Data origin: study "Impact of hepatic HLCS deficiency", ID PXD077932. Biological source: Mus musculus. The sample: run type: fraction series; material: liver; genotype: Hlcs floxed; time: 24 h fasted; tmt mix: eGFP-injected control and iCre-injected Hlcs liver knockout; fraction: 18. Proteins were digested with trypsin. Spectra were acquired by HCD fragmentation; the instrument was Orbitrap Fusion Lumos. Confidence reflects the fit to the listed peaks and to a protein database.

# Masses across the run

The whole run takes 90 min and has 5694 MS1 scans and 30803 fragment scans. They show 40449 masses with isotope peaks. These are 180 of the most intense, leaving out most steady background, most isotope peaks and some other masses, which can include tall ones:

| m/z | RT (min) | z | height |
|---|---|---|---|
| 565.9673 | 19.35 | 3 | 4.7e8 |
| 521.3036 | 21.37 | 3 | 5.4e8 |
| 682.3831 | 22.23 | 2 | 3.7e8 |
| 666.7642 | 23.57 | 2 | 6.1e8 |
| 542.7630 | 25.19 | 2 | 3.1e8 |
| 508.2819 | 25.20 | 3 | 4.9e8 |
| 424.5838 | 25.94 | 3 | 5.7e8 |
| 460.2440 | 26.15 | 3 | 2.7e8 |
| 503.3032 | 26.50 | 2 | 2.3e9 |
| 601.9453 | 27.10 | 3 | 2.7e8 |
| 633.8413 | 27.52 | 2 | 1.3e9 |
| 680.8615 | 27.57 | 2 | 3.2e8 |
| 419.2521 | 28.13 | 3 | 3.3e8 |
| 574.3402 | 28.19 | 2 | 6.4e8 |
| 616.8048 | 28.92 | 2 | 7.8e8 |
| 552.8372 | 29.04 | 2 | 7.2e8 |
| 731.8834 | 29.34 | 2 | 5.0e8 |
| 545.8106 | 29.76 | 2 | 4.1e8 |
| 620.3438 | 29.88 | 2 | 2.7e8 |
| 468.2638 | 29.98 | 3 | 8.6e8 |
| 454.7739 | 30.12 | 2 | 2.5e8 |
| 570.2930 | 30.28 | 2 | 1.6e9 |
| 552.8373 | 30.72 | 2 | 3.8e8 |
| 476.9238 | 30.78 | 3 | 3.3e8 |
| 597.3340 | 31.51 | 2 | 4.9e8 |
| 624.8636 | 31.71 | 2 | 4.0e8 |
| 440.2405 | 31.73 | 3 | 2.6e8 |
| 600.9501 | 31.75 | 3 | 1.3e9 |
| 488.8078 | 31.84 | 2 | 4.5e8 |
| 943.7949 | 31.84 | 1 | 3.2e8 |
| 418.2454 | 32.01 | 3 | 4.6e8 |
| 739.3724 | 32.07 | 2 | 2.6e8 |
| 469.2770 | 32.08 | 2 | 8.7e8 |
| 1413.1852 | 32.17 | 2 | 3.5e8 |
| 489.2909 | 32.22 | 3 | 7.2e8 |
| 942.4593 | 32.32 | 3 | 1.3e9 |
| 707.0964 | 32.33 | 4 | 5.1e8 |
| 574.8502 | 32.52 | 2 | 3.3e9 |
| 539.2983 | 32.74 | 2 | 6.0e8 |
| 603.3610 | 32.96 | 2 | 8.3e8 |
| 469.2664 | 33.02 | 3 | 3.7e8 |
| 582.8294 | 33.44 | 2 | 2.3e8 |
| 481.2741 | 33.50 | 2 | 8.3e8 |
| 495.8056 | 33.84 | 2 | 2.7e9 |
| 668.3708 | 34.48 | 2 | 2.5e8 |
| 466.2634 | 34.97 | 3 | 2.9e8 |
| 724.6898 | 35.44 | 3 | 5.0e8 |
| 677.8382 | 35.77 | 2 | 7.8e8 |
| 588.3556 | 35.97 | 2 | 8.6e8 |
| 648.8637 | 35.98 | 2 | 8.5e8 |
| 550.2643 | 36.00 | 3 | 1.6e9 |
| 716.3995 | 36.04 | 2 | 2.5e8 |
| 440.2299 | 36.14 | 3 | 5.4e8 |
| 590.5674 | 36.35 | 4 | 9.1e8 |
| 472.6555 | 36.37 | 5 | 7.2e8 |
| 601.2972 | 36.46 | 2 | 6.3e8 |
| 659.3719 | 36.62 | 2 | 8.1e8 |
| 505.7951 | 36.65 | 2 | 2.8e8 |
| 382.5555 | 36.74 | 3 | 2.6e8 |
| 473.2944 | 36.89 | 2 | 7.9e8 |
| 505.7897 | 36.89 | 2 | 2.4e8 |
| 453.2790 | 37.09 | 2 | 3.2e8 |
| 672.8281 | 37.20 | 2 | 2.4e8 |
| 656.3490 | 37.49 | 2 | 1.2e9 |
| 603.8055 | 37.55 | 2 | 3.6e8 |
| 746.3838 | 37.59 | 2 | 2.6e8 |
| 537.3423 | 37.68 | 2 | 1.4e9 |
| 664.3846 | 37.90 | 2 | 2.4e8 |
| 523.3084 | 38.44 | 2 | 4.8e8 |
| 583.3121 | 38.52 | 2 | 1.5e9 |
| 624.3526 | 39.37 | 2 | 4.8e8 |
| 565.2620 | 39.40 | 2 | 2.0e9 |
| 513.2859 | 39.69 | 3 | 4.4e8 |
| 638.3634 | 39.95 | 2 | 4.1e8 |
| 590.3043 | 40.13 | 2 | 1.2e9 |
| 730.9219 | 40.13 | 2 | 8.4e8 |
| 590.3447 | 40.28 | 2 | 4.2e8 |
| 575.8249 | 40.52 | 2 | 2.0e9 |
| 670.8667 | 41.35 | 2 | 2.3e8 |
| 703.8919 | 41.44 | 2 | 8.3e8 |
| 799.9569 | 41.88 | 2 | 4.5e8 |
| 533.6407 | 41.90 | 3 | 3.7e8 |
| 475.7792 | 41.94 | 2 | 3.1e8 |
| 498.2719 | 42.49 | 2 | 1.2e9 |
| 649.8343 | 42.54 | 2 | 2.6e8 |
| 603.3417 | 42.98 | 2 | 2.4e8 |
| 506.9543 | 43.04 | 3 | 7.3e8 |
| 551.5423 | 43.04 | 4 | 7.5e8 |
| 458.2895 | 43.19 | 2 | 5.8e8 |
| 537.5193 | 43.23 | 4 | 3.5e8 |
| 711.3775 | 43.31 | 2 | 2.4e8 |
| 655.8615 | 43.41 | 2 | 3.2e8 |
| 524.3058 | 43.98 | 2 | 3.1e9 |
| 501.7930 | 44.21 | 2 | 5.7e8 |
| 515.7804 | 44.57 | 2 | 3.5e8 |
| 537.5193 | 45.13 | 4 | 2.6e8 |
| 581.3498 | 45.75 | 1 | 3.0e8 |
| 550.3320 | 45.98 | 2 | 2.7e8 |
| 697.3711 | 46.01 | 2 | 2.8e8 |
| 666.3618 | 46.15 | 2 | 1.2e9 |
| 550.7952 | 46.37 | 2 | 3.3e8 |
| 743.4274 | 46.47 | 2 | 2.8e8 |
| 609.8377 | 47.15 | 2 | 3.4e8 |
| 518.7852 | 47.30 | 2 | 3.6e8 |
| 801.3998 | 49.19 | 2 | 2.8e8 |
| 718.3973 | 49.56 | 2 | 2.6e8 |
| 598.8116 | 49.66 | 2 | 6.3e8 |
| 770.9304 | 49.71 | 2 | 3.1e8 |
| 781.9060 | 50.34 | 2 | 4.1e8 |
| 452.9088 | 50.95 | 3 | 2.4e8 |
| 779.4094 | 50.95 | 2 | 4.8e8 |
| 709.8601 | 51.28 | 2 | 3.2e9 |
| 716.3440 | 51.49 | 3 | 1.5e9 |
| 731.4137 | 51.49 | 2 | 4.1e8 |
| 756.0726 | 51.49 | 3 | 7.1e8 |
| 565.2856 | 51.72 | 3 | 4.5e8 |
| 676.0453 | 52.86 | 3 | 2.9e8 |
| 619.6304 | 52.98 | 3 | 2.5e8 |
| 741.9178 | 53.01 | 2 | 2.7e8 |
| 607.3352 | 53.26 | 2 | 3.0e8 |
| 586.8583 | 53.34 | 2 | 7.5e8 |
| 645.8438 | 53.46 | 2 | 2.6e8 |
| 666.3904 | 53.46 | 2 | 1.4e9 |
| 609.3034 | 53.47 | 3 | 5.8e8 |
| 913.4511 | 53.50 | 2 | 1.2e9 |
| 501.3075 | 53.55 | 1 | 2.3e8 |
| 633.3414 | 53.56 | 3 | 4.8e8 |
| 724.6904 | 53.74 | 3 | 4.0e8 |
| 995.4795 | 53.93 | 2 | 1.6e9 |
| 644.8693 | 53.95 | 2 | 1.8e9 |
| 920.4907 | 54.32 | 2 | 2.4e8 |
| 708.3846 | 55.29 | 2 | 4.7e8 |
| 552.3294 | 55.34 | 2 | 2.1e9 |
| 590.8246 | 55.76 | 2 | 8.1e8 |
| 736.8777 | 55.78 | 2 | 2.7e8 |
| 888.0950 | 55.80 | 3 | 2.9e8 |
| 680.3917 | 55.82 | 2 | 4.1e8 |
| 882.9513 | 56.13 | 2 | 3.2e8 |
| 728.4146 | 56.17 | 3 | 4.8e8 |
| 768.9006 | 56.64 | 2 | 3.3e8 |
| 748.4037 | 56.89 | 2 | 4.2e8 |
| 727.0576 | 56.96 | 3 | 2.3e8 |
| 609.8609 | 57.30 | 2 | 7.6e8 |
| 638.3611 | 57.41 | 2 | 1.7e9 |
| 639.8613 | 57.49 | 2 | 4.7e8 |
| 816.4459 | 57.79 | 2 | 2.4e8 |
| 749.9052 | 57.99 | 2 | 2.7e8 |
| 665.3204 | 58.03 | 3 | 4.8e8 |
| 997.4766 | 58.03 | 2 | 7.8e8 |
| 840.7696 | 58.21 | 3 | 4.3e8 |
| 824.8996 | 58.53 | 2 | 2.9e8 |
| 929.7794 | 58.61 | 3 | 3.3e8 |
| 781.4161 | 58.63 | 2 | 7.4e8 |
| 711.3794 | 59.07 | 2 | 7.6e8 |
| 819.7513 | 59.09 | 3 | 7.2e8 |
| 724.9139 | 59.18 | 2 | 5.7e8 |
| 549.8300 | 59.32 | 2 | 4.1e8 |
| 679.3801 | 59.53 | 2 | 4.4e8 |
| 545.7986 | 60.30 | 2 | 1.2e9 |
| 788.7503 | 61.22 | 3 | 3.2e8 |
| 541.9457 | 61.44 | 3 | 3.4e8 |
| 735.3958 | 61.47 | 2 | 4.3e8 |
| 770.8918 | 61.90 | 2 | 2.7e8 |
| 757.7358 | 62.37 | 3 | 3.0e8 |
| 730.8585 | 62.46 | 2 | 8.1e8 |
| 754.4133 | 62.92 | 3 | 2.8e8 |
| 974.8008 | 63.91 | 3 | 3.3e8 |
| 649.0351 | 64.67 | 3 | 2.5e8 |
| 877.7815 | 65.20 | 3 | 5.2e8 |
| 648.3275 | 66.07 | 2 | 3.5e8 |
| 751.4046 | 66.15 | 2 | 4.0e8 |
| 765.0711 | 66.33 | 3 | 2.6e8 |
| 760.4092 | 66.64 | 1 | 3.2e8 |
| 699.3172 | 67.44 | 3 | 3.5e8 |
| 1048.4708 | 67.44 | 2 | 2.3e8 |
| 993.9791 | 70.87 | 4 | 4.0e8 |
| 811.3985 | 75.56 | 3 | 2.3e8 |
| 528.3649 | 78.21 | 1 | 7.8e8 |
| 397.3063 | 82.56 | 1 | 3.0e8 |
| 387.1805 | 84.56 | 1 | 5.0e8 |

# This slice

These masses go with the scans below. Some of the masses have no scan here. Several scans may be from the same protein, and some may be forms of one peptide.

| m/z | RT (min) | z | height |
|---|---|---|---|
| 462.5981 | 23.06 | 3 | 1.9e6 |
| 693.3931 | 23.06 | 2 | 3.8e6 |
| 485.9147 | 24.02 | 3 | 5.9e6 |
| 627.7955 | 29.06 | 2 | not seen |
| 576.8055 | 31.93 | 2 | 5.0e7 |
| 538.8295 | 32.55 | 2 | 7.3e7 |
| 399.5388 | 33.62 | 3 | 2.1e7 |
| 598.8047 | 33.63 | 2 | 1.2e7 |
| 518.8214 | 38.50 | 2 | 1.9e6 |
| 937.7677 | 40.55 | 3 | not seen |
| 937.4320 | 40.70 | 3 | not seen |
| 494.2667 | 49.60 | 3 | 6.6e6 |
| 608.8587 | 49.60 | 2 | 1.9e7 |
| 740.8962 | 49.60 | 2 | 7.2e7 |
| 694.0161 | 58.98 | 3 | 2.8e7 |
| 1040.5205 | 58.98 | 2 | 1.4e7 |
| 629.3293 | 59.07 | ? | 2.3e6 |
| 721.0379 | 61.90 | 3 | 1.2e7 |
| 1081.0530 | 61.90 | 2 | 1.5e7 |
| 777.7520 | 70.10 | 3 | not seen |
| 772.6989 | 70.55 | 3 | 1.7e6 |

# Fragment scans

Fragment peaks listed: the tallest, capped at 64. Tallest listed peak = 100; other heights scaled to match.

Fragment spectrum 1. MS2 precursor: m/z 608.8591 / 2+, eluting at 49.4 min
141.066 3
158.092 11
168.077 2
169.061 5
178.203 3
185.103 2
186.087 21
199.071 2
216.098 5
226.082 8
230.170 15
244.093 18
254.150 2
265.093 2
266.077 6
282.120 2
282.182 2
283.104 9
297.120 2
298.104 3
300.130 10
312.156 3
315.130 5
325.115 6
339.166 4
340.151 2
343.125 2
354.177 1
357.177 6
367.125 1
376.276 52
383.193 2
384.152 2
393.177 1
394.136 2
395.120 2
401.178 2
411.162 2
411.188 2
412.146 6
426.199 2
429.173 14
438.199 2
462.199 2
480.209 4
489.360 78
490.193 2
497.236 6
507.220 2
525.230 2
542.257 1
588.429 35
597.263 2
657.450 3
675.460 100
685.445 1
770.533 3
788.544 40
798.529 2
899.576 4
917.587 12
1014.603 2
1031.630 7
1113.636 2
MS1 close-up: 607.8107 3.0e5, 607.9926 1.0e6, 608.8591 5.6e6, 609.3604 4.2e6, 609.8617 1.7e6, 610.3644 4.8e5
Ranking:
#1 NANELSVLK[+229.1629] [99%]
Source protein: Epidermal growth factor receptor kinase substrate 8-like protein 2 (Eps8l2, Q99K30)
Annotated peaks:
141.066 3 n/a
158.092 11 a2
168.077 2 b2-H2O
169.061 5 b2-NH3
178.203 3 n/a
185.103 2 n/a
186.087 21 b2
199.071 2 n/a
216.098 5 internal NE-CO
226.082 8 internal NE-H2O
230.170 15 cleaved tag
244.093 18 internal NE
254.150 2 n/a
265.093 2 n/a
266.077 6 n/a
282.120 2 b3-H2O
282.182 2 n/a
283.104 9 b3-NH3
297.120 2 internal ANE-H2O
298.104 3 n/a
300.130 10 b3
312.156 3 n/a
315.130 5 internal ANE
325.115 6 n/a
339.166 4 internal NEL-H2O
340.151 2 n/a
343.125 2 n/a
354.177 1 n/a
357.177 6 internal NEL
367.125 1 n/a
376.276 52 y1
383.193 2 n/a
384.152 2 n/a
393.177 1 n/a
394.136 2 n/a
395.120 2 n/a
401.178 2 a4
411.162 2 b4-H2O
411.188 2 n/a
412.146 6 b4-NH3
426.199 2 n/a
429.173 14 b4
438.199 2 n/a
462.199 2 n/a
480.209 4 n/a
489.360 78 y2
490.193 2 n/a
497.236 6 n/a
507.220 2 n/a
525.230 2 b5-NH3
542.257 1 b5
588.429 35 y3
597.263 2 n/a
657.450 3 y4-H2O
675.460 100 y4
685.445 1 n/a
770.533 3 y5-H2O
788.544 40 y5
798.529 2 n/a
899.576 4 y6-H2O
917.587 12 y6
1014.603 2 y7-NH3
1031.630 7 y7
1113.636 2 n/a

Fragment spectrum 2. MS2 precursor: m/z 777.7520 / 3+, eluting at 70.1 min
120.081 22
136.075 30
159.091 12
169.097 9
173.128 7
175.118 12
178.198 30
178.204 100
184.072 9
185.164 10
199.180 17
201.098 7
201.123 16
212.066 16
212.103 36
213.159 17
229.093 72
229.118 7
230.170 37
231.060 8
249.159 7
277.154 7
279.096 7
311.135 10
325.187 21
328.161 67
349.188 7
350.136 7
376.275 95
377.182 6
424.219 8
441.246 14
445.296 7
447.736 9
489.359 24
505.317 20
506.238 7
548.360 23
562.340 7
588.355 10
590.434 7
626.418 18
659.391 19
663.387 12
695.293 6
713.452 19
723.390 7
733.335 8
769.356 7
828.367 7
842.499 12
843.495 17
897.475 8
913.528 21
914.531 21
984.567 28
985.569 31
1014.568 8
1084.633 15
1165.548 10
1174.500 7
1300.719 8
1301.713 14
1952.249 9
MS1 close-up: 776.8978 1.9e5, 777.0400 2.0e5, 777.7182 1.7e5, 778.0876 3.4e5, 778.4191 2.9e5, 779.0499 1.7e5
Ranking: unassigned

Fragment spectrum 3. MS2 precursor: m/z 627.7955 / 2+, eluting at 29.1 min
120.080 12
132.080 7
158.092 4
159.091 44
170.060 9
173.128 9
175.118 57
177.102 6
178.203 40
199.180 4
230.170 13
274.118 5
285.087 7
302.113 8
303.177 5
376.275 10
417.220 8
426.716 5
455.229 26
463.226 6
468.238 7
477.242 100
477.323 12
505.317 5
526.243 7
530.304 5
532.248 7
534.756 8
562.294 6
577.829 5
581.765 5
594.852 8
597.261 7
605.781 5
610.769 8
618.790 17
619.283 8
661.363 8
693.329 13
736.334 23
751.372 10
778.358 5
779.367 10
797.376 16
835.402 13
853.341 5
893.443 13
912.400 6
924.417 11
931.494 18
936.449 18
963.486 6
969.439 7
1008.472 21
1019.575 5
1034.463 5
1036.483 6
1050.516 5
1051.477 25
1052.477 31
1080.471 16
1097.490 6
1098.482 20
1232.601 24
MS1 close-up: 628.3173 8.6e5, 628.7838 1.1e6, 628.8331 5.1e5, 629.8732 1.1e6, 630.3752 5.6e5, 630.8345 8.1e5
Ranking: no confident match

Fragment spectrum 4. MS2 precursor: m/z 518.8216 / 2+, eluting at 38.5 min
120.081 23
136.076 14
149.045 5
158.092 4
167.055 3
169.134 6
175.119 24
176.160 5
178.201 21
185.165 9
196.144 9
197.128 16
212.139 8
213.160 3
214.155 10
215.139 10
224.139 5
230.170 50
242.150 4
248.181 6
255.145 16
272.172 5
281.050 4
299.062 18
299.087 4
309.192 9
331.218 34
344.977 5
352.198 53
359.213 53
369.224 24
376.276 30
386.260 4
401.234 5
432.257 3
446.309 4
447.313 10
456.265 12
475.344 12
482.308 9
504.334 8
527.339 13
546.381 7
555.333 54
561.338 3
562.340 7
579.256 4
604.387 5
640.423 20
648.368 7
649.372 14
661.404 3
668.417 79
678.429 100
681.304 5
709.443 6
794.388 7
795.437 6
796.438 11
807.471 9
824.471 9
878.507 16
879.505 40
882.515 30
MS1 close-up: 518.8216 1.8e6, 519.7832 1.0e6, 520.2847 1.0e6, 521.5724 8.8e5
Ranking:
#1 [+229.1629]-EPVLPPR [99%]
Source protein: NADH dehydrogenase [ubiquinone] 1 beta subcomplex subunit 6 (Ndufb6, Q3UIU2)
Annotated peaks:
120.081 23 n/a
136.076 14 n/a
149.045 5 n/a
158.092 4 y1-NH3
167.055 3 n/a
169.134 6 internal PV-CO
175.119 24 y1
176.160 5 n/a
178.201 21 n/a
185.165 9 internal VL-CO
196.144 9 n/a
197.128 16 internal PV
212.139 8 n/a
213.160 3 internal VL
214.155 10 n/a
215.139 10 n/a
224.139 5 n/a
230.170 50 cleaved tag
242.150 4 n/a
248.181 6 n/a
255.145 16 y2-NH3
272.172 5 y2
281.050 4 n/a
299.062 18 n/a
299.087 4 n/a
309.192 9 n/a
331.218 34 a1
344.977 5 n/a
352.198 53 y3-NH3
359.213 53 b1
369.224 24 y3
376.276 30 n/a
386.260 4 n/a
401.234 5 n/a
432.257 3 n/a
446.309 4 n/a
447.313 10 n/a
456.265 12 b2
475.344 12 n/a
482.308 9 y4
504.334 8 n/a
527.339 13 a3
546.381 7 n/a
555.333 54 b3
561.338 3 n/a
562.340 7 n/a
579.256 4 n/a
604.387 5 n/a
640.423 20 a4
648.368 7 n/a
649.372 14 n/a
661.404 3 y6-NH3
668.417 79 b4
678.429 100 y6
681.304 5 n/a
709.443 6 n/a
794.388 7 n/a
795.437 6 n/a
796.438 11 n/a
807.471 9 n/a
824.471 9 n/a
878.507 16 n/a
879.505 40 n/a
882.515 30 n/a

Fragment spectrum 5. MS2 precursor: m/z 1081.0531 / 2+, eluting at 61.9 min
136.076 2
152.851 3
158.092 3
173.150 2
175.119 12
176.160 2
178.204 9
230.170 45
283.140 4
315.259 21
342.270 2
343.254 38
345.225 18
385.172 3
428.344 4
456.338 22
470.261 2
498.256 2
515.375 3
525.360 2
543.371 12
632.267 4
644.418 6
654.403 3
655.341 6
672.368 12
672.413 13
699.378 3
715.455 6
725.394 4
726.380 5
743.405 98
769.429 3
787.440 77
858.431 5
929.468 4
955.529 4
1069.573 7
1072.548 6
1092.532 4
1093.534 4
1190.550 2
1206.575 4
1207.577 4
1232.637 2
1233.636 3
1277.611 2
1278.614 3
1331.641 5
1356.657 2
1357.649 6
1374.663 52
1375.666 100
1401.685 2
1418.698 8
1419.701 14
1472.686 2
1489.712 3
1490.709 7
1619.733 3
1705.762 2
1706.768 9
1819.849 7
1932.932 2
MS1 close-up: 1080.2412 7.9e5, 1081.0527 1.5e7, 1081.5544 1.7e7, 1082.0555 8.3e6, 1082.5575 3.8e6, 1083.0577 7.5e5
Ranking:
#1 [+229.1629]-LLSEDPANYADAPTEGIR [99%]
Source protein: 5-oxoprolinase (Oplah, Q8K010)
Annotated peaks:
136.076 2 Y immonium
152.851 3 n/a
158.092 3 y1-NH3
173.150 2 n/a
175.119 12 y1
176.160 2 n/a
178.204 9 n/a
230.170 45 cleaved tag
283.140 4 internal PAN
315.259 21 a1
342.270 2 n/a
343.254 38 b1
345.225 18 y3
385.172 3 internal DAPT
428.344 4 a2
456.338 22 b2
470.261 2 n/a
498.256 2 internal PTEGI
515.375 3 a3
525.360 2 b3-H2O
543.371 12 b3
632.267 4 internal PANYAD
644.418 6 a4
654.403 3 b4-H2O
655.341 6 y6-NH3
672.368 12 y6
672.413 13 b4
699.378 3 n/a
715.455 6 n/a
725.394 4 y7-H2O
726.380 5 y7-NH3
743.405 98 y7
769.429 3 b5-H2O
787.440 77 b5
858.431 5 y8
929.468 4 y9
955.529 4 b7
1069.573 7 b8
1072.548 6 prec-NH3^2
1092.532 4 y10
1093.534 4 y10 13C
1190.550 2 n/a
1206.575 4 y11
1207.577 4 y11 13C
1232.637 2 b9
1233.636 3 b9 13C
1277.611 2 y12
1278.614 3 y12 13C
1331.641 5 n/a
1356.657 2 y13-H2O
1357.649 6 y13-NH3
1374.663 52 y13
1375.666 100 n/a
1401.685 2 b11-NH3
1418.698 8 b11
1419.701 14 b11 13C
1472.686 2 n/a
1489.712 3 n/a
1490.709 7 n/a
1619.733 3 n/a
1705.762 2 y16
1706.768 9 n/a
1819.849 7 n/a
1932.932 2 n/a

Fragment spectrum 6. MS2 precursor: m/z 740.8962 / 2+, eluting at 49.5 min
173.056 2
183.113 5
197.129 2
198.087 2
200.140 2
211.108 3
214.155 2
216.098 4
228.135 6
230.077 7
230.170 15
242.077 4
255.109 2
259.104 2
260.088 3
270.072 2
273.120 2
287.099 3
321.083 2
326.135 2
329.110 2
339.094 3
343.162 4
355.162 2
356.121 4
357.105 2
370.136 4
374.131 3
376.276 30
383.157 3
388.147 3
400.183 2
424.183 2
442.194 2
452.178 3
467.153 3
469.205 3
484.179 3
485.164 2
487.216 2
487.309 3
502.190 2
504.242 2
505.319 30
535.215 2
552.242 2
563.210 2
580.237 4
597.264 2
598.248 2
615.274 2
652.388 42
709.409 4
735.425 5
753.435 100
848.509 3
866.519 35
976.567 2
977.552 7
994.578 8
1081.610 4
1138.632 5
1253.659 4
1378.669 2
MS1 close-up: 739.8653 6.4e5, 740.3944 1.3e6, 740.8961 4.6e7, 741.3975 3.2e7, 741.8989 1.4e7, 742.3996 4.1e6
Ranking:
#1 LNDGSQITFEK[+229.1629] [99%]
Source protein: Apoptosis-inducing factor 1, mitochondrial (Aifm1, Q9Z0X1)
Annotated peaks:
173.056 2 internal DG
183.113 5 n/a
197.129 2 n/a
198.087 2 internal SQ-H2O
200.140 2 a2
211.108 3 b2-NH3
214.155 2 n/a
216.098 4 internal SQ
228.135 6 b2
230.077 7 internal ND
230.170 15 cleaved tag
242.077 4 internal DGS-H2O
255.109 2 internal GSQ-H2O
259.104 2 n/a
260.088 3 internal DGS
270.072 2 n/a
273.120 2 internal GSQ
287.099 3 internal NDG
321.083 2 n/a
326.135 2 b3-NH3
329.110 2 n/a
339.094 3 n/a
343.162 4 b3
355.162 2 n/a
356.121 4 n/a
357.105 2 n/a
370.136 4 n/a
374.131 3 internal NDGS
376.276 30 y1
383.157 3 b4-NH3
388.147 3 internal DGSQ
400.183 2 b4
424.183 2 n/a
442.194 2 n/a
452.178 3 n/a
467.153 3 n/a
469.205 3 b5-H2O
484.179 3 n/a
485.164 2 n/a
487.216 2 b5
487.309 3 y2-H2O
502.190 2 n/a
504.242 2 n/a
505.319 30 y2
535.215 2 n/a
552.242 2 n/a
563.210 2 n/a
580.237 4 n/a
597.264 2 b6-H2O
598.248 2 b6-NH3
615.274 2 b6
652.388 42 y3
709.409 4 n/a
735.425 5 y4-H2O
753.435 100 y4
848.509 3 y5-H2O
866.519 35 y5
976.567 2 y6-H2O
977.552 7 y6-NH3
994.578 8 y6
1081.610 4 y7
1138.632 5 y8
1253.659 4 y9
1378.669 2 n/a

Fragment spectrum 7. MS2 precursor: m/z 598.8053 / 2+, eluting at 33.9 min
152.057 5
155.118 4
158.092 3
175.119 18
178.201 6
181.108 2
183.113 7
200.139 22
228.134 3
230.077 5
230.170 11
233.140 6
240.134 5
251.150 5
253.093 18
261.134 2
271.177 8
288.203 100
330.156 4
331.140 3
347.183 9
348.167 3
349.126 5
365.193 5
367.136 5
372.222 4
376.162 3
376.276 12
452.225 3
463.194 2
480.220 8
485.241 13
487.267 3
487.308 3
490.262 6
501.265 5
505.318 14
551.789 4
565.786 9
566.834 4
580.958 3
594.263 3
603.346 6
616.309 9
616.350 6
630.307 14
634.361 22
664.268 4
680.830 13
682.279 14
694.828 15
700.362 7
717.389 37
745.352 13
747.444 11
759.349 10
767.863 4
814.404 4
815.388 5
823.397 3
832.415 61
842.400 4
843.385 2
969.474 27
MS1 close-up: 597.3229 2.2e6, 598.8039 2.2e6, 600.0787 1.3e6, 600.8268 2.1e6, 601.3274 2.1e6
Ranking:
#1 NLHDNLSDLR [99%]
Source protein: 5-oxoprolinase (Oplah, Q8K010)
Annotated peaks:
152.057 5 n/a
155.118 4 n/a
158.092 3 y1-NH3
175.119 18 y1
178.201 6 n/a
181.108 2 n/a
183.113 7 n/a
200.139 22 a2
228.134 3 b2
230.077 5 internal DN
230.170 11 n/a
233.140 6 n/a
240.134 5 n/a
251.150 5 internal LH
253.093 18 internal HD
261.134 2 n/a
271.177 8 y2-NH3
288.203 100 y2
330.156 4 n/a
331.140 3 n/a
347.183 9 b3-H2O
348.167 3 b3-NH3
349.126 5 n/a
365.193 5 b3
367.136 5 internal HDN
372.222 4 n/a
376.162 3 n/a
376.276 12 n/a
452.225 3 a4
463.194 2 b4-NH3
480.220 8 b4
485.241 13 y8^2
487.267 3 n/a
487.308 3 n/a
490.262 6 y4
501.265 5 n/a
505.318 14 n/a
551.789 4 n/a
565.786 9 n/a
566.834 4 n/a
580.958 3 n/a
594.263 3 b5
603.346 6 y5
616.309 9 n/a
616.350 6 n/a
630.307 14 n/a
634.361 22 n/a
664.268 4 n/a
680.830 13 n/a
682.279 14 n/a
694.828 15 n/a
700.362 7 y6-NH3
717.389 37 y6
745.352 13 n/a
747.444 11 n/a
759.349 10 n/a
767.863 4 n/a
814.404 4 y7-H2O
815.388 5 y7-NH3
823.397 3 n/a
832.415 61 y7
842.400 4 n/a
843.385 2 n/a
969.474 27 y8

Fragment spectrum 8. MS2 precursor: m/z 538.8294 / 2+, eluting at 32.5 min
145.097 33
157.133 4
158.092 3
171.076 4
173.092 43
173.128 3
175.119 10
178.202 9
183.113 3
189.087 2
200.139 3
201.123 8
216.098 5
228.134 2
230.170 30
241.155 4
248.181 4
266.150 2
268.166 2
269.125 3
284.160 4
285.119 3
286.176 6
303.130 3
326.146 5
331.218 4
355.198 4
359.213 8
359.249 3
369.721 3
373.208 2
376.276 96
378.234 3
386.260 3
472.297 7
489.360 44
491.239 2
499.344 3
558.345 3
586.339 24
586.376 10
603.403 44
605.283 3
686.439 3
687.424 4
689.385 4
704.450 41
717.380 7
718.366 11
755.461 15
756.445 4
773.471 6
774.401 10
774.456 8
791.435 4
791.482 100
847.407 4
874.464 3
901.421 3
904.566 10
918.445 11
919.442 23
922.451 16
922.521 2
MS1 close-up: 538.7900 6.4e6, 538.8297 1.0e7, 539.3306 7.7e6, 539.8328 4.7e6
Ranking:
#1 TAISTNIK[+229.1629] [99%]
Source protein: 5-oxoprolinase (Oplah, Q8K010)
Annotated peaks:
145.097 33 a2
157.133 4 n/a
158.092 3 n/a
171.076 4 internal ST-H2O
173.092 43 b2
173.128 3 internal IS-CO
175.119 10 n/a
178.202 9 n/a
183.113 3 internal IS-H2O
189.087 2 internal ST
200.139 3 internal NI-CO
201.123 8 internal IS
216.098 5 internal TN
228.134 2 internal NI
230.170 30 cleaved tag
241.155 4 n/a
248.181 4 n/a
266.150 2 n/a
268.166 2 b3-H2O
269.125 3 n/a
284.160 4 n/a
285.119 3 internal STN-H2O
286.176 6 b3
303.130 3 internal STN
326.146 5 n/a
331.218 4 n/a
355.198 4 b4-H2O
359.213 8 n/a
359.249 3 y1-NH3
369.721 3 n/a
373.208 2 b4
376.276 96 y1
378.234 3 n/a
386.260 3 n/a
472.297 7 n/a
489.360 44 y2
491.239 2 n/a
499.344 3 n/a
558.345 3 n/a
586.339 24 n/a
586.376 10 y3-NH3
603.403 44 y3
605.283 3 n/a
686.439 3 y4-H2O
687.424 4 y4-NH3
689.385 4 n/a
704.450 41 y4
717.380 7 n/a
718.366 11 n/a
755.461 15 n/a
756.445 4 n/a
773.471 6 y5-H2O
774.401 10 n/a
774.456 8 y5-NH3
791.435 4 n/a
791.482 100 y5
847.407 4 n/a
874.464 3 n/a
901.421 3 n/a
904.566 10 y6
918.445 11 n/a
919.442 23 n/a
922.451 16 n/a
922.521 2 n/a

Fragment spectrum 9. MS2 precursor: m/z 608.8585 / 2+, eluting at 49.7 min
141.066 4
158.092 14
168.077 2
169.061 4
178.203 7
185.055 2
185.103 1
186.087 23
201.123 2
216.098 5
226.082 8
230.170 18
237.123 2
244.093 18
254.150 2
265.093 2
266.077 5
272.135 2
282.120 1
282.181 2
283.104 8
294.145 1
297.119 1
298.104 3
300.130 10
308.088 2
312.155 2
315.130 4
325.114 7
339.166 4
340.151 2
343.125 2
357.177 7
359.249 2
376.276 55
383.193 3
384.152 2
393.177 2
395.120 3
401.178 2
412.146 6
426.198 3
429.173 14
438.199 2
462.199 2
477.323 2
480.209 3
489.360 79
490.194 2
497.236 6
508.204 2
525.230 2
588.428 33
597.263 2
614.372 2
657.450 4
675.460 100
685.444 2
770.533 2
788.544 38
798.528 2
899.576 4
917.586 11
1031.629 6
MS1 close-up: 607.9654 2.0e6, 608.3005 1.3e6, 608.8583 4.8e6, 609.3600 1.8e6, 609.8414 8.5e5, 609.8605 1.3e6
Same precursor as scan 1 and at about the same time. Recurring here: scan 1's b4, y1, y2, y3, y4, y5, y6 and y7.
Ranking:
#1 NANELSVLK[+229.1629] [99%]
Source protein: Epidermal growth factor receptor kinase substrate 8-like protein 2 (Eps8l2, Q99K30)
Annotated peaks:
141.066 4 n/a
158.092 14 a2
168.077 2 b2-H2O
169.061 4 b2-NH3
178.203 7 n/a
185.055 2 n/a
185.103 1 n/a
186.087 23 b2
201.123 2 internal LS
216.098 5 internal NE-CO
226.082 8 internal NE-H2O
230.170 18 cleaved tag
237.123 2 n/a
244.093 18 internal NE
254.150 2 n/a
265.093 2 n/a
266.077 5 n/a
272.135 2 a3
282.120 1 b3-H2O
282.181 2 n/a
283.104 8 b3-NH3
294.145 1 n/a
297.119 1 internal ANE-H2O
298.104 3 n/a
300.130 10 b3
308.088 2 n/a
312.155 2 n/a
315.130 4 internal ANE
325.114 7 n/a
339.166 4 internal NEL-H2O
340.151 2 n/a
343.125 2 n/a
357.177 7 internal NEL
359.249 2 y1-NH3
376.276 55 y1
383.193 3 n/a
384.152 2 n/a
393.177 2 n/a
395.120 3 n/a
401.178 2 a4
412.146 6 b4-NH3
426.198 3 n/a
429.173 14 b4
438.199 2 n/a
462.199 2 n/a
477.323 2 n/a
480.209 3 n/a
489.360 79 y2
490.194 2 n/a
497.236 6 n/a
508.204 2 n/a
525.230 2 b5-NH3
588.428 33 y3
597.263 2 n/a
614.372 2 n/a
657.450 4 y4-H2O
675.460 100 y4
685.444 2 n/a
770.533 2 y5-H2O
788.544 38 y5
798.528 2 n/a
899.576 4 y6-H2O
917.586 11 y6
1031.629 6 y7

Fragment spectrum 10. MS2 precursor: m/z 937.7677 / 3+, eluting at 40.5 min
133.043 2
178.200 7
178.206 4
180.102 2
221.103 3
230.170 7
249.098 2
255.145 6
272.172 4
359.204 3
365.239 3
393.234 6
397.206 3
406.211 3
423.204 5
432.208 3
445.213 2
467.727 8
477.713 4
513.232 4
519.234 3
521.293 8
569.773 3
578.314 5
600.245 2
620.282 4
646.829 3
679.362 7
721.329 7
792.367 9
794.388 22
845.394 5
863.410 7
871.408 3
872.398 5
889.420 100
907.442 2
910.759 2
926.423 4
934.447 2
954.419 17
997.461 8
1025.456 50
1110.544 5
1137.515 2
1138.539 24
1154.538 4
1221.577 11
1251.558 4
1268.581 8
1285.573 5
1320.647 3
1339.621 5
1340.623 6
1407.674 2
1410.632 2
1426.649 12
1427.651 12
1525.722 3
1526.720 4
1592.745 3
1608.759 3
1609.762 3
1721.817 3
Ranking:
#1 [+229.1629]-YQGTDC[+57.0215]ALM[+15.9949]VSANQHPATTC[+57.0215]SPR at M+1 [99%]
Source protein: 5-oxoprolinase (Oplah, Q8K010)
Annotated peaks:
133.043 2 C(cam) immonium
178.200 7 n/a
178.206 4 n/a
180.102 2 n/a
221.103 3 n/a
230.170 7 cleaved tag
249.098 2 n/a
255.145 6 y2-NH3
272.172 4 y2
359.204 3 y3
365.239 3 a1
393.234 6 b1
397.206 3 n/a
406.211 3 n/a
423.204 5 n/a
432.208 3 n/a
445.213 2 y8^2
467.727 8 n/a
477.713 4 n/a
513.232 4 n/a
519.234 3 y4
521.293 8 b2
569.773 3 n/a
578.314 5 b3
600.245 2 n/a
620.282 4 y5
646.829 3 n/a
679.362 7 b4
721.329 7 y6
792.367 9 y7
794.388 22 b5
845.394 5 n/a
863.410 7 n/a
871.408 3 y8-H2O
872.398 5 y8-NH3
889.420 100 y8
907.442 2 n/a
910.759 2 n/a
926.423 4 a6
934.447 2 n/a
954.419 17 b6
997.461 8 a7
1025.456 50 b7
1110.544 5 a8
1137.515 2 y10-NH3
1138.539 24 b8
1154.538 4 y10
1221.577 11 b9-CH4SO
1251.558 4 y11-NH3
1268.581 8 y11
1285.573 5 b9
1320.647 3 b10-CH4SO
1339.621 5 y12
1340.623 6 y12 13C
1407.674 2 b11-CH4SO
1410.632 2 n/a
1426.649 12 y13
1427.651 12 y13 13C
1525.722 3 y14
1526.720 4 y14 13C
1592.745 3 n/a
1608.759 3 y15-CH4SO
1609.762 3 y15-CH4SO 13C
1721.817 3 n/a

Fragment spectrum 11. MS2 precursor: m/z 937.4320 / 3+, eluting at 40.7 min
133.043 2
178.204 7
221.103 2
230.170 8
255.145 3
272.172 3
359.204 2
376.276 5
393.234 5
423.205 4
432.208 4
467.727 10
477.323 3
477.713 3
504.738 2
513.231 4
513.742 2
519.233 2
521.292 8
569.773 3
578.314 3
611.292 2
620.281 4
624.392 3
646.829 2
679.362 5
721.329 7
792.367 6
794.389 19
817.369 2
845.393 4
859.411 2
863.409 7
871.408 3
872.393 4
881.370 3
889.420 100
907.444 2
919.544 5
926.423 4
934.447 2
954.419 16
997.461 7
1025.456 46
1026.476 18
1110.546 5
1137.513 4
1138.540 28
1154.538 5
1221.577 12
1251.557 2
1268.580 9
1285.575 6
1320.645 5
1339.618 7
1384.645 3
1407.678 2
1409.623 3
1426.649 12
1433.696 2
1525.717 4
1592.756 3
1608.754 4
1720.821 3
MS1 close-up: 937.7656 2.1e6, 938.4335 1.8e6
Ranking:
#1 [+229.1629]-YQGTDC[+57.0215]ALM[+15.9949]VSANQHPATTC[+57.0215]SPR [99%]
Source protein: 5-oxoprolinase (Oplah, Q8K010)
Annotated peaks:
133.043 2 C(cam) immonium
178.204 7 n/a
221.103 2 n/a
230.170 8 cleaved tag
255.145 3 y2-NH3
272.172 3 y2
359.204 2 y3
376.276 5 n/a
393.234 5 b1
423.205 4 n/a
432.208 4 n/a
467.727 10 n/a
477.323 3 n/a
477.713 3 n/a
504.738 2 y9-H2O^2
513.231 4 n/a
513.742 2 y9^2
519.233 2 y4
521.292 8 b2
569.773 3 n/a
578.314 3 b3
611.292 2 n/a
620.281 4 y5
624.392 3 n/a
646.829 2 n/a
679.362 5 b4
721.329 7 y6
792.367 6 y7
794.389 19 b5
817.369 2 n/a
845.393 4 n/a
859.411 2 n/a
863.409 7 n/a
871.408 3 y8-H2O
872.393 4 y8-NH3
881.370 3 n/a
889.420 100 y8
907.444 2 n/a
919.544 5 n/a
926.423 4 a6
934.447 2 n/a
954.419 16 b6
997.461 7 a7
1025.456 46 b7
1026.476 18 y9
1110.546 5 a8
1137.513 4 y10-NH3
1138.540 28 b8
1154.538 5 y10
1221.577 12 b9-CH4SO
1251.557 2 y11-NH3
1268.580 9 y11
1285.575 6 b9
1320.645 5 b10-CH4SO
1339.618 7 y12
1384.645 3 b10
1407.678 2 b11-CH4SO
1409.623 3 y13-NH3
1426.649 12 y13
1433.696 2 n/a
1525.717 4 y14
1592.756 3 b13-CH4SO
1608.754 4 y15-CH4SO
1720.821 3 b14-CH4SO

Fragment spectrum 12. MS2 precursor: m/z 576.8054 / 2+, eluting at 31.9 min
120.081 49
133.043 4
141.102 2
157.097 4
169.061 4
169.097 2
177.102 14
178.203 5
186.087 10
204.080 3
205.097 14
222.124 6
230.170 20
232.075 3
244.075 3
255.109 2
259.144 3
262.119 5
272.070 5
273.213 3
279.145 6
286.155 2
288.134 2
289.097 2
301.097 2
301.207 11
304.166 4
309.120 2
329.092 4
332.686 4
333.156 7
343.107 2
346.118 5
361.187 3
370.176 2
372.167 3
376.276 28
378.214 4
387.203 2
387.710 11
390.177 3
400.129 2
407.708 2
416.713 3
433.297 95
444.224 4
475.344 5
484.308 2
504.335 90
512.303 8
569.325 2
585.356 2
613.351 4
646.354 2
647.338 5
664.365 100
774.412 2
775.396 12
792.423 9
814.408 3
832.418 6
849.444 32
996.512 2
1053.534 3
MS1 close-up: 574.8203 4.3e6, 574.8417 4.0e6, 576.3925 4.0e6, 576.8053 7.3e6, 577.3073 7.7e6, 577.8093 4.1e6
Ranking:
#1 VGFGQC[+57.0215]AGK[+229.1629] [99%]
Source protein: Fumarylacetoacetase (Fah, P35505)
Annotated peaks:
120.081 49 F immonium
133.043 4 C(cam) immonium
141.102 2 n/a
157.097 4 b2
169.061 4 n/a
169.097 2 n/a
177.102 14 internal GF-CO
178.203 5 n/a
186.087 10 internal GQ
204.080 3 internal C[+57.0215]A-CO
205.097 14 internal GF
222.124 6 n/a
230.170 20 cleaved tag
232.075 3 internal C[+57.0215]A
244.075 3 n/a
255.109 2 n/a
259.144 3 n/a
262.119 5 internal GFG
272.070 5 n/a
273.213 3 n/a
279.145 6 n/a
286.155 2 b3-H2O
288.134 2 n/a
289.097 2 internal QC[+57.0215]
301.097 2 n/a
301.207 11 n/a
304.166 4 b3
309.120 2 n/a
329.092 4 n/a
332.686 4 y4^2
333.156 7 internal FGQ
343.107 2 n/a
346.118 5 internal GQC[+57.0215]
361.187 3 b4
370.176 2 n/a
372.167 3 n/a
376.276 28 y1
378.214 4 n/a
387.203 2 n/a
387.710 11 n/a
390.177 3 internal GFGQ
400.129 2 n/a
407.708 2 n/a
416.713 3 y6-NH3^2
433.297 95 y2
444.224 4 n/a
475.344 5 n/a
484.308 2 n/a
504.335 90 y3
512.303 8 n/a
569.325 2 n/a
585.356 2 n/a
613.351 4 n/a
646.354 2 y4-H2O
647.338 5 y4-NH3
664.365 100 y4
774.412 2 n/a
775.396 12 y5-NH3
792.423 9 y5
814.408 3 n/a
832.418 6 y6-NH3
849.444 32 y6
996.512 2 y7
1053.534 3 y8

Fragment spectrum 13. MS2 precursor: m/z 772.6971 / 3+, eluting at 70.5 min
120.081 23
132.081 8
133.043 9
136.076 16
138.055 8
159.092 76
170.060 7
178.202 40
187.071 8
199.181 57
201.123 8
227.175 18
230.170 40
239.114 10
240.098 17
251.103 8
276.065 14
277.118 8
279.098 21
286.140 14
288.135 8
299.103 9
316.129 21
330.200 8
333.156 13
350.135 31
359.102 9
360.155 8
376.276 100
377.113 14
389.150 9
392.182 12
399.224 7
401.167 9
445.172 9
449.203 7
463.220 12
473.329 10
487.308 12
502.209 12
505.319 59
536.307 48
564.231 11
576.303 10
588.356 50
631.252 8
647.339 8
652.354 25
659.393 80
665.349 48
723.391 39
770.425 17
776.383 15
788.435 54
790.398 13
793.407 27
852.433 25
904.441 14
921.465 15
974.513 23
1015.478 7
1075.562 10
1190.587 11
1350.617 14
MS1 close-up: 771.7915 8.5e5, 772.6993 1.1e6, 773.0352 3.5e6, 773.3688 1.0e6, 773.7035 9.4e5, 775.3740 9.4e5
Ranking:
#1 QGFWEEFETLQQQEC[+57.0215]K[+229.1629] [90%]
Source protein: Tyrosine-protein phosphatase non-receptor type 11 (Ptpn11, P35235)
Annotated peaks:
120.081 23 F immonium
132.081 8 n/a
133.043 9 C(cam) immonium
136.076 16 n/a
138.055 8 n/a
159.092 76 W immonium
170.060 7 n/a
178.202 40 n/a
187.071 8 n/a
199.181 57 n/a
201.123 8 n/a
227.175 18 n/a
230.170 40 cleaved tag
239.114 10 n/a
240.098 17 n/a
251.103 8 n/a
276.065 14 n/a
277.118 8 n/a
279.098 21 n/a
286.140 14 n/a
288.135 8 n/a
299.103 9 n/a
316.129 21 b3-NH3
330.200 8 n/a
333.156 13 b3
350.135 31 n/a
359.102 9 n/a
360.155 8 n/a
376.276 100 y1
377.113 14 n/a
389.150 9 n/a
392.182 12 n/a
399.224 7 n/a
401.167 9 n/a
445.172 9 internal WEE
449.203 7 n/a
463.220 12 n/a
473.329 10 n/a
487.308 12 n/a
502.209 12 b4-NH3
505.319 59 n/a
536.307 48 y2
564.231 11 n/a
576.303 10 n/a
588.356 50 n/a
631.252 8 b5-NH3
647.339 8 y3-H2O
652.354 25 n/a
659.393 80 n/a
665.349 48 y3
723.391 39 n/a
770.425 17 n/a
776.383 15 y4-NH3
788.435 54 n/a
790.398 13 n/a
793.407 27 y4
852.433 25 n/a
904.441 14 y5-NH3
921.465 15 y5
974.513 23 n/a
1015.478 7 n/a
1075.562 10 n/a
1190.587 11 n/a
1350.617 14 n/a

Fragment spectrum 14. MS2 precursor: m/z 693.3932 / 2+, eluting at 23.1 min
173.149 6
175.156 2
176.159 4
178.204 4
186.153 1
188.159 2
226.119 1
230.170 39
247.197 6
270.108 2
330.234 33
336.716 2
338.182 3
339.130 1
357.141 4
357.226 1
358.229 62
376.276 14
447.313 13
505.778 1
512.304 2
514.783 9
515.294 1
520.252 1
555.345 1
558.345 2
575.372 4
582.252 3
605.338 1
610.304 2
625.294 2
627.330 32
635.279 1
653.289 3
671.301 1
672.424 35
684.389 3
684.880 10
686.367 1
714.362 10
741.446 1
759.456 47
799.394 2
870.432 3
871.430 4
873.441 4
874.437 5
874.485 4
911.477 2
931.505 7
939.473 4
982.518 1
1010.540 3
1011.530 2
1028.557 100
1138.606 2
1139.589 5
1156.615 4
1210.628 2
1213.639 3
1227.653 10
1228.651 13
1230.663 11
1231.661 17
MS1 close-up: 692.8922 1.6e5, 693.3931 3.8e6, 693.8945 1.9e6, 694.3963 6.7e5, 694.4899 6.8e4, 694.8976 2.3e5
Ranking:
#1 [+229.1629]-QPGDSPQAK[+229.1629] [99%]
Source protein: Epidermal growth factor receptor kinase substrate 8-like protein 2 (Eps8l2, Q99K30)
Annotated peaks:
173.149 6 n/a
175.156 2 n/a
176.159 4 n/a
178.204 4 n/a
186.153 1 n/a
188.159 2 n/a
226.119 1 internal PQ
230.170 39 cleaved tag
247.197 6 n/a
270.108 2 internal PGD
330.234 33 a1
336.716 2 y4^2
338.182 3 n/a
339.130 1 n/a
357.141 4 internal PGDS
357.226 1 n/a
358.229 62 b1
376.276 14 y1
447.313 13 y2
505.778 1 y8-H2O^2
512.304 2 b3
514.783 9 y8^2
515.294 1 n/a
520.252 1 n/a
555.345 1 n/a
558.345 2 y3-NH3
575.372 4 y3
582.252 3 internal PGDSPQ
605.338 1 n/a
610.304 2 b4-NH3
625.294 2 n/a
627.330 32 b4
635.279 1 n/a
653.289 3 n/a
671.301 1 n/a
672.424 35 y4
684.389 3 prec-H2O^2
684.880 10 prec-NH3^2
686.367 1 a5
714.362 10 b5
741.446 1 y5-H2O
759.456 47 y5
799.394 2 n/a
870.432 3 n/a
871.430 4 n/a
873.441 4 n/a
874.437 5 n/a
874.485 4 y6
911.477 2 a7
931.505 7 y7
939.473 4 b7
982.518 1 n/a
1010.540 3 y8-H2O
1011.530 2 y8-NH3
1028.557 100 y8
1138.606 2 n/a
1139.589 5 n/a
1156.615 4 n/a
1210.628 2 n/a
1213.639 3 n/a
1227.653 10 n/a
1228.651 13 n/a
1230.663 11 n/a
1231.661 17 n/a

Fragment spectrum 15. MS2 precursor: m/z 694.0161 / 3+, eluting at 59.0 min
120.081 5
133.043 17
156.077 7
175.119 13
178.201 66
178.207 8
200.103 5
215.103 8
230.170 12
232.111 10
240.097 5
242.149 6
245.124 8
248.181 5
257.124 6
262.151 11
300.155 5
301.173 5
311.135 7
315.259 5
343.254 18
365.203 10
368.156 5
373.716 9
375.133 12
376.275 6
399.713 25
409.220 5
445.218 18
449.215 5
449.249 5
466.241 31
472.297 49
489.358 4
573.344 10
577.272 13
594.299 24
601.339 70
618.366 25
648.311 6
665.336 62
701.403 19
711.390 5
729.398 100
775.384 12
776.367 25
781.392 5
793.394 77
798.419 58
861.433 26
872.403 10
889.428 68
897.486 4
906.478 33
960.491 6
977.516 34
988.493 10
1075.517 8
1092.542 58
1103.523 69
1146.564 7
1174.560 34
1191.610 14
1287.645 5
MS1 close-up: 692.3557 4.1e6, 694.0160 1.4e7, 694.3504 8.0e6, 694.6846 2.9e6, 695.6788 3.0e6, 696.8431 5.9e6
Ranking:
#1 [+229.1629]-LEEQC[+57.0215]VDALQAQGFSR [99%]
Source protein: 5-oxoprolinase (Oplah, Q8K010)
Annotated peaks:
120.081 5 F immonium
133.043 17 C(cam) immonium
156.077 7 n/a
175.119 13 y1
178.201 66 n/a
178.207 8 n/a
200.103 5 internal QA
215.103 8 internal VD
230.170 12 cleaved tag
232.111 10 n/a
240.097 5 n/a
242.149 6 internal LQ
245.124 8 y2-NH3
248.181 5 n/a
257.124 6 internal AQG
262.151 11 y2
300.155 5 internal DAL
301.173 5 n/a
311.135 7 n/a
315.259 5 a1
343.254 18 b1
365.203 10 n/a
368.156 5 n/a
373.716 9 n/a
375.133 12 internal C[+57.0215]VD
376.275 6 n/a
399.713 25 n/a
409.220 5 y3
445.218 18 n/a
449.215 5 y4-NH3
449.249 5 n/a
466.241 31 y4
472.297 49 b2
489.358 4 n/a
573.344 10 a3
577.272 13 y5-NH3
594.299 24 y5
601.339 70 b3
618.366 25 n/a
648.311 6 y6-NH3
665.336 62 y6
701.403 19 a4
711.390 5 b4-H2O
729.398 100 b4
775.384 12 y7-H2O
776.367 25 y7-NH3
781.392 5 n/a
793.394 77 y7
798.419 58 n/a
861.433 26 a5
872.403 10 b5-NH3
889.428 68 b5
897.486 4 n/a
906.478 33 y8
960.491 6 y9-NH3
977.516 34 y9
988.493 10 b6
1075.517 8 y10-NH3
1092.542 58 y10
1103.523 69 b7
1146.564 7 a8
1174.560 34 b8
1191.610 14 y11
1287.645 5 b9

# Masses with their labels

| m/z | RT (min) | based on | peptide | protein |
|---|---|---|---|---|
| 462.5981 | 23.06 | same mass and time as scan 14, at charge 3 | [+229.1629]-QPGDSPQAK[+229.1629] | Eps8l2 |
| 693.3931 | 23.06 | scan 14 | [+229.1629]-QPGDSPQAK[+229.1629] | Eps8l2 |
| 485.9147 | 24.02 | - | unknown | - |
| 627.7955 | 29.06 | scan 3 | unknown | - |
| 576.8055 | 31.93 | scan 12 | VGFGQC[+57.0215]AGK[+229.1629] | Fah |
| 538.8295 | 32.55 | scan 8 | TAISTNIK[+229.1629] | Oplah |
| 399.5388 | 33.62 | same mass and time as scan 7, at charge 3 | NLHDNLSDLR | Oplah |
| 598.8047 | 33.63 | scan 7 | NLHDNLSDLR | Oplah |
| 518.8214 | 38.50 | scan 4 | [+229.1629]-EPVLPPR | Ndufb6 |
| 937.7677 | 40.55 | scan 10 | [+229.1629]-YQGTDC[+57.0215]ALM[+15.9949]VSANQHPATTC[+57.0215]SPR at M+1 | Oplah |
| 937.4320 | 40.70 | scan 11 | [+229.1629]-YQGTDC[+57.0215]ALM[+15.9949]VSANQHPATTC[+57.0215]SPR | Oplah |
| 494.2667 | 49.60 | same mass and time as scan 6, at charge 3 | LNDGSQITFEK[+229.1629] | Aifm1 |
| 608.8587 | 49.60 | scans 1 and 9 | NANELSVLK[+229.1629] | Eps8l2 |
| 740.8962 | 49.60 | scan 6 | LNDGSQITFEK[+229.1629] | Aifm1 |
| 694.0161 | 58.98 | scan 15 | [+229.1629]-LEEQC[+57.0215]VDALQAQGFSR | Oplah |
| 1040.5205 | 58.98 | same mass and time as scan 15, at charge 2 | [+229.1629]-LEEQC[+57.0215]VDALQAQGFSR | Oplah |
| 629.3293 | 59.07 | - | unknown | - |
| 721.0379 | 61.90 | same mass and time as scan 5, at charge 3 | [+229.1629]-LLSEDPANYADAPTEGIR | Oplah |
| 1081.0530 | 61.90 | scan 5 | [+229.1629]-LLSEDPANYADAPTEGIR | Oplah |
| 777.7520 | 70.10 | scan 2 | unknown | - |
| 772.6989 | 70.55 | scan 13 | QGFWEEFETLQQQEC[+57.0215]K[+229.1629] | Ptpn11 |

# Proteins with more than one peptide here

- Scans 1, 9 and 14: 2 peptides of Epidermal growth factor receptor kinase substrate 8-like protein 2 (Eps8l2, Q99K30). These scans cover residues 213-221 and 510-518 of its 729 residues.
- Scans 5, 7, 8, 10, 11 and 15: 5 peptides of 5-oxoprolinase (Oplah, Q8K010). These scans cover residues 35-52, 554-569, 582-604, 759-766 and 915-924 of its 1288 residues.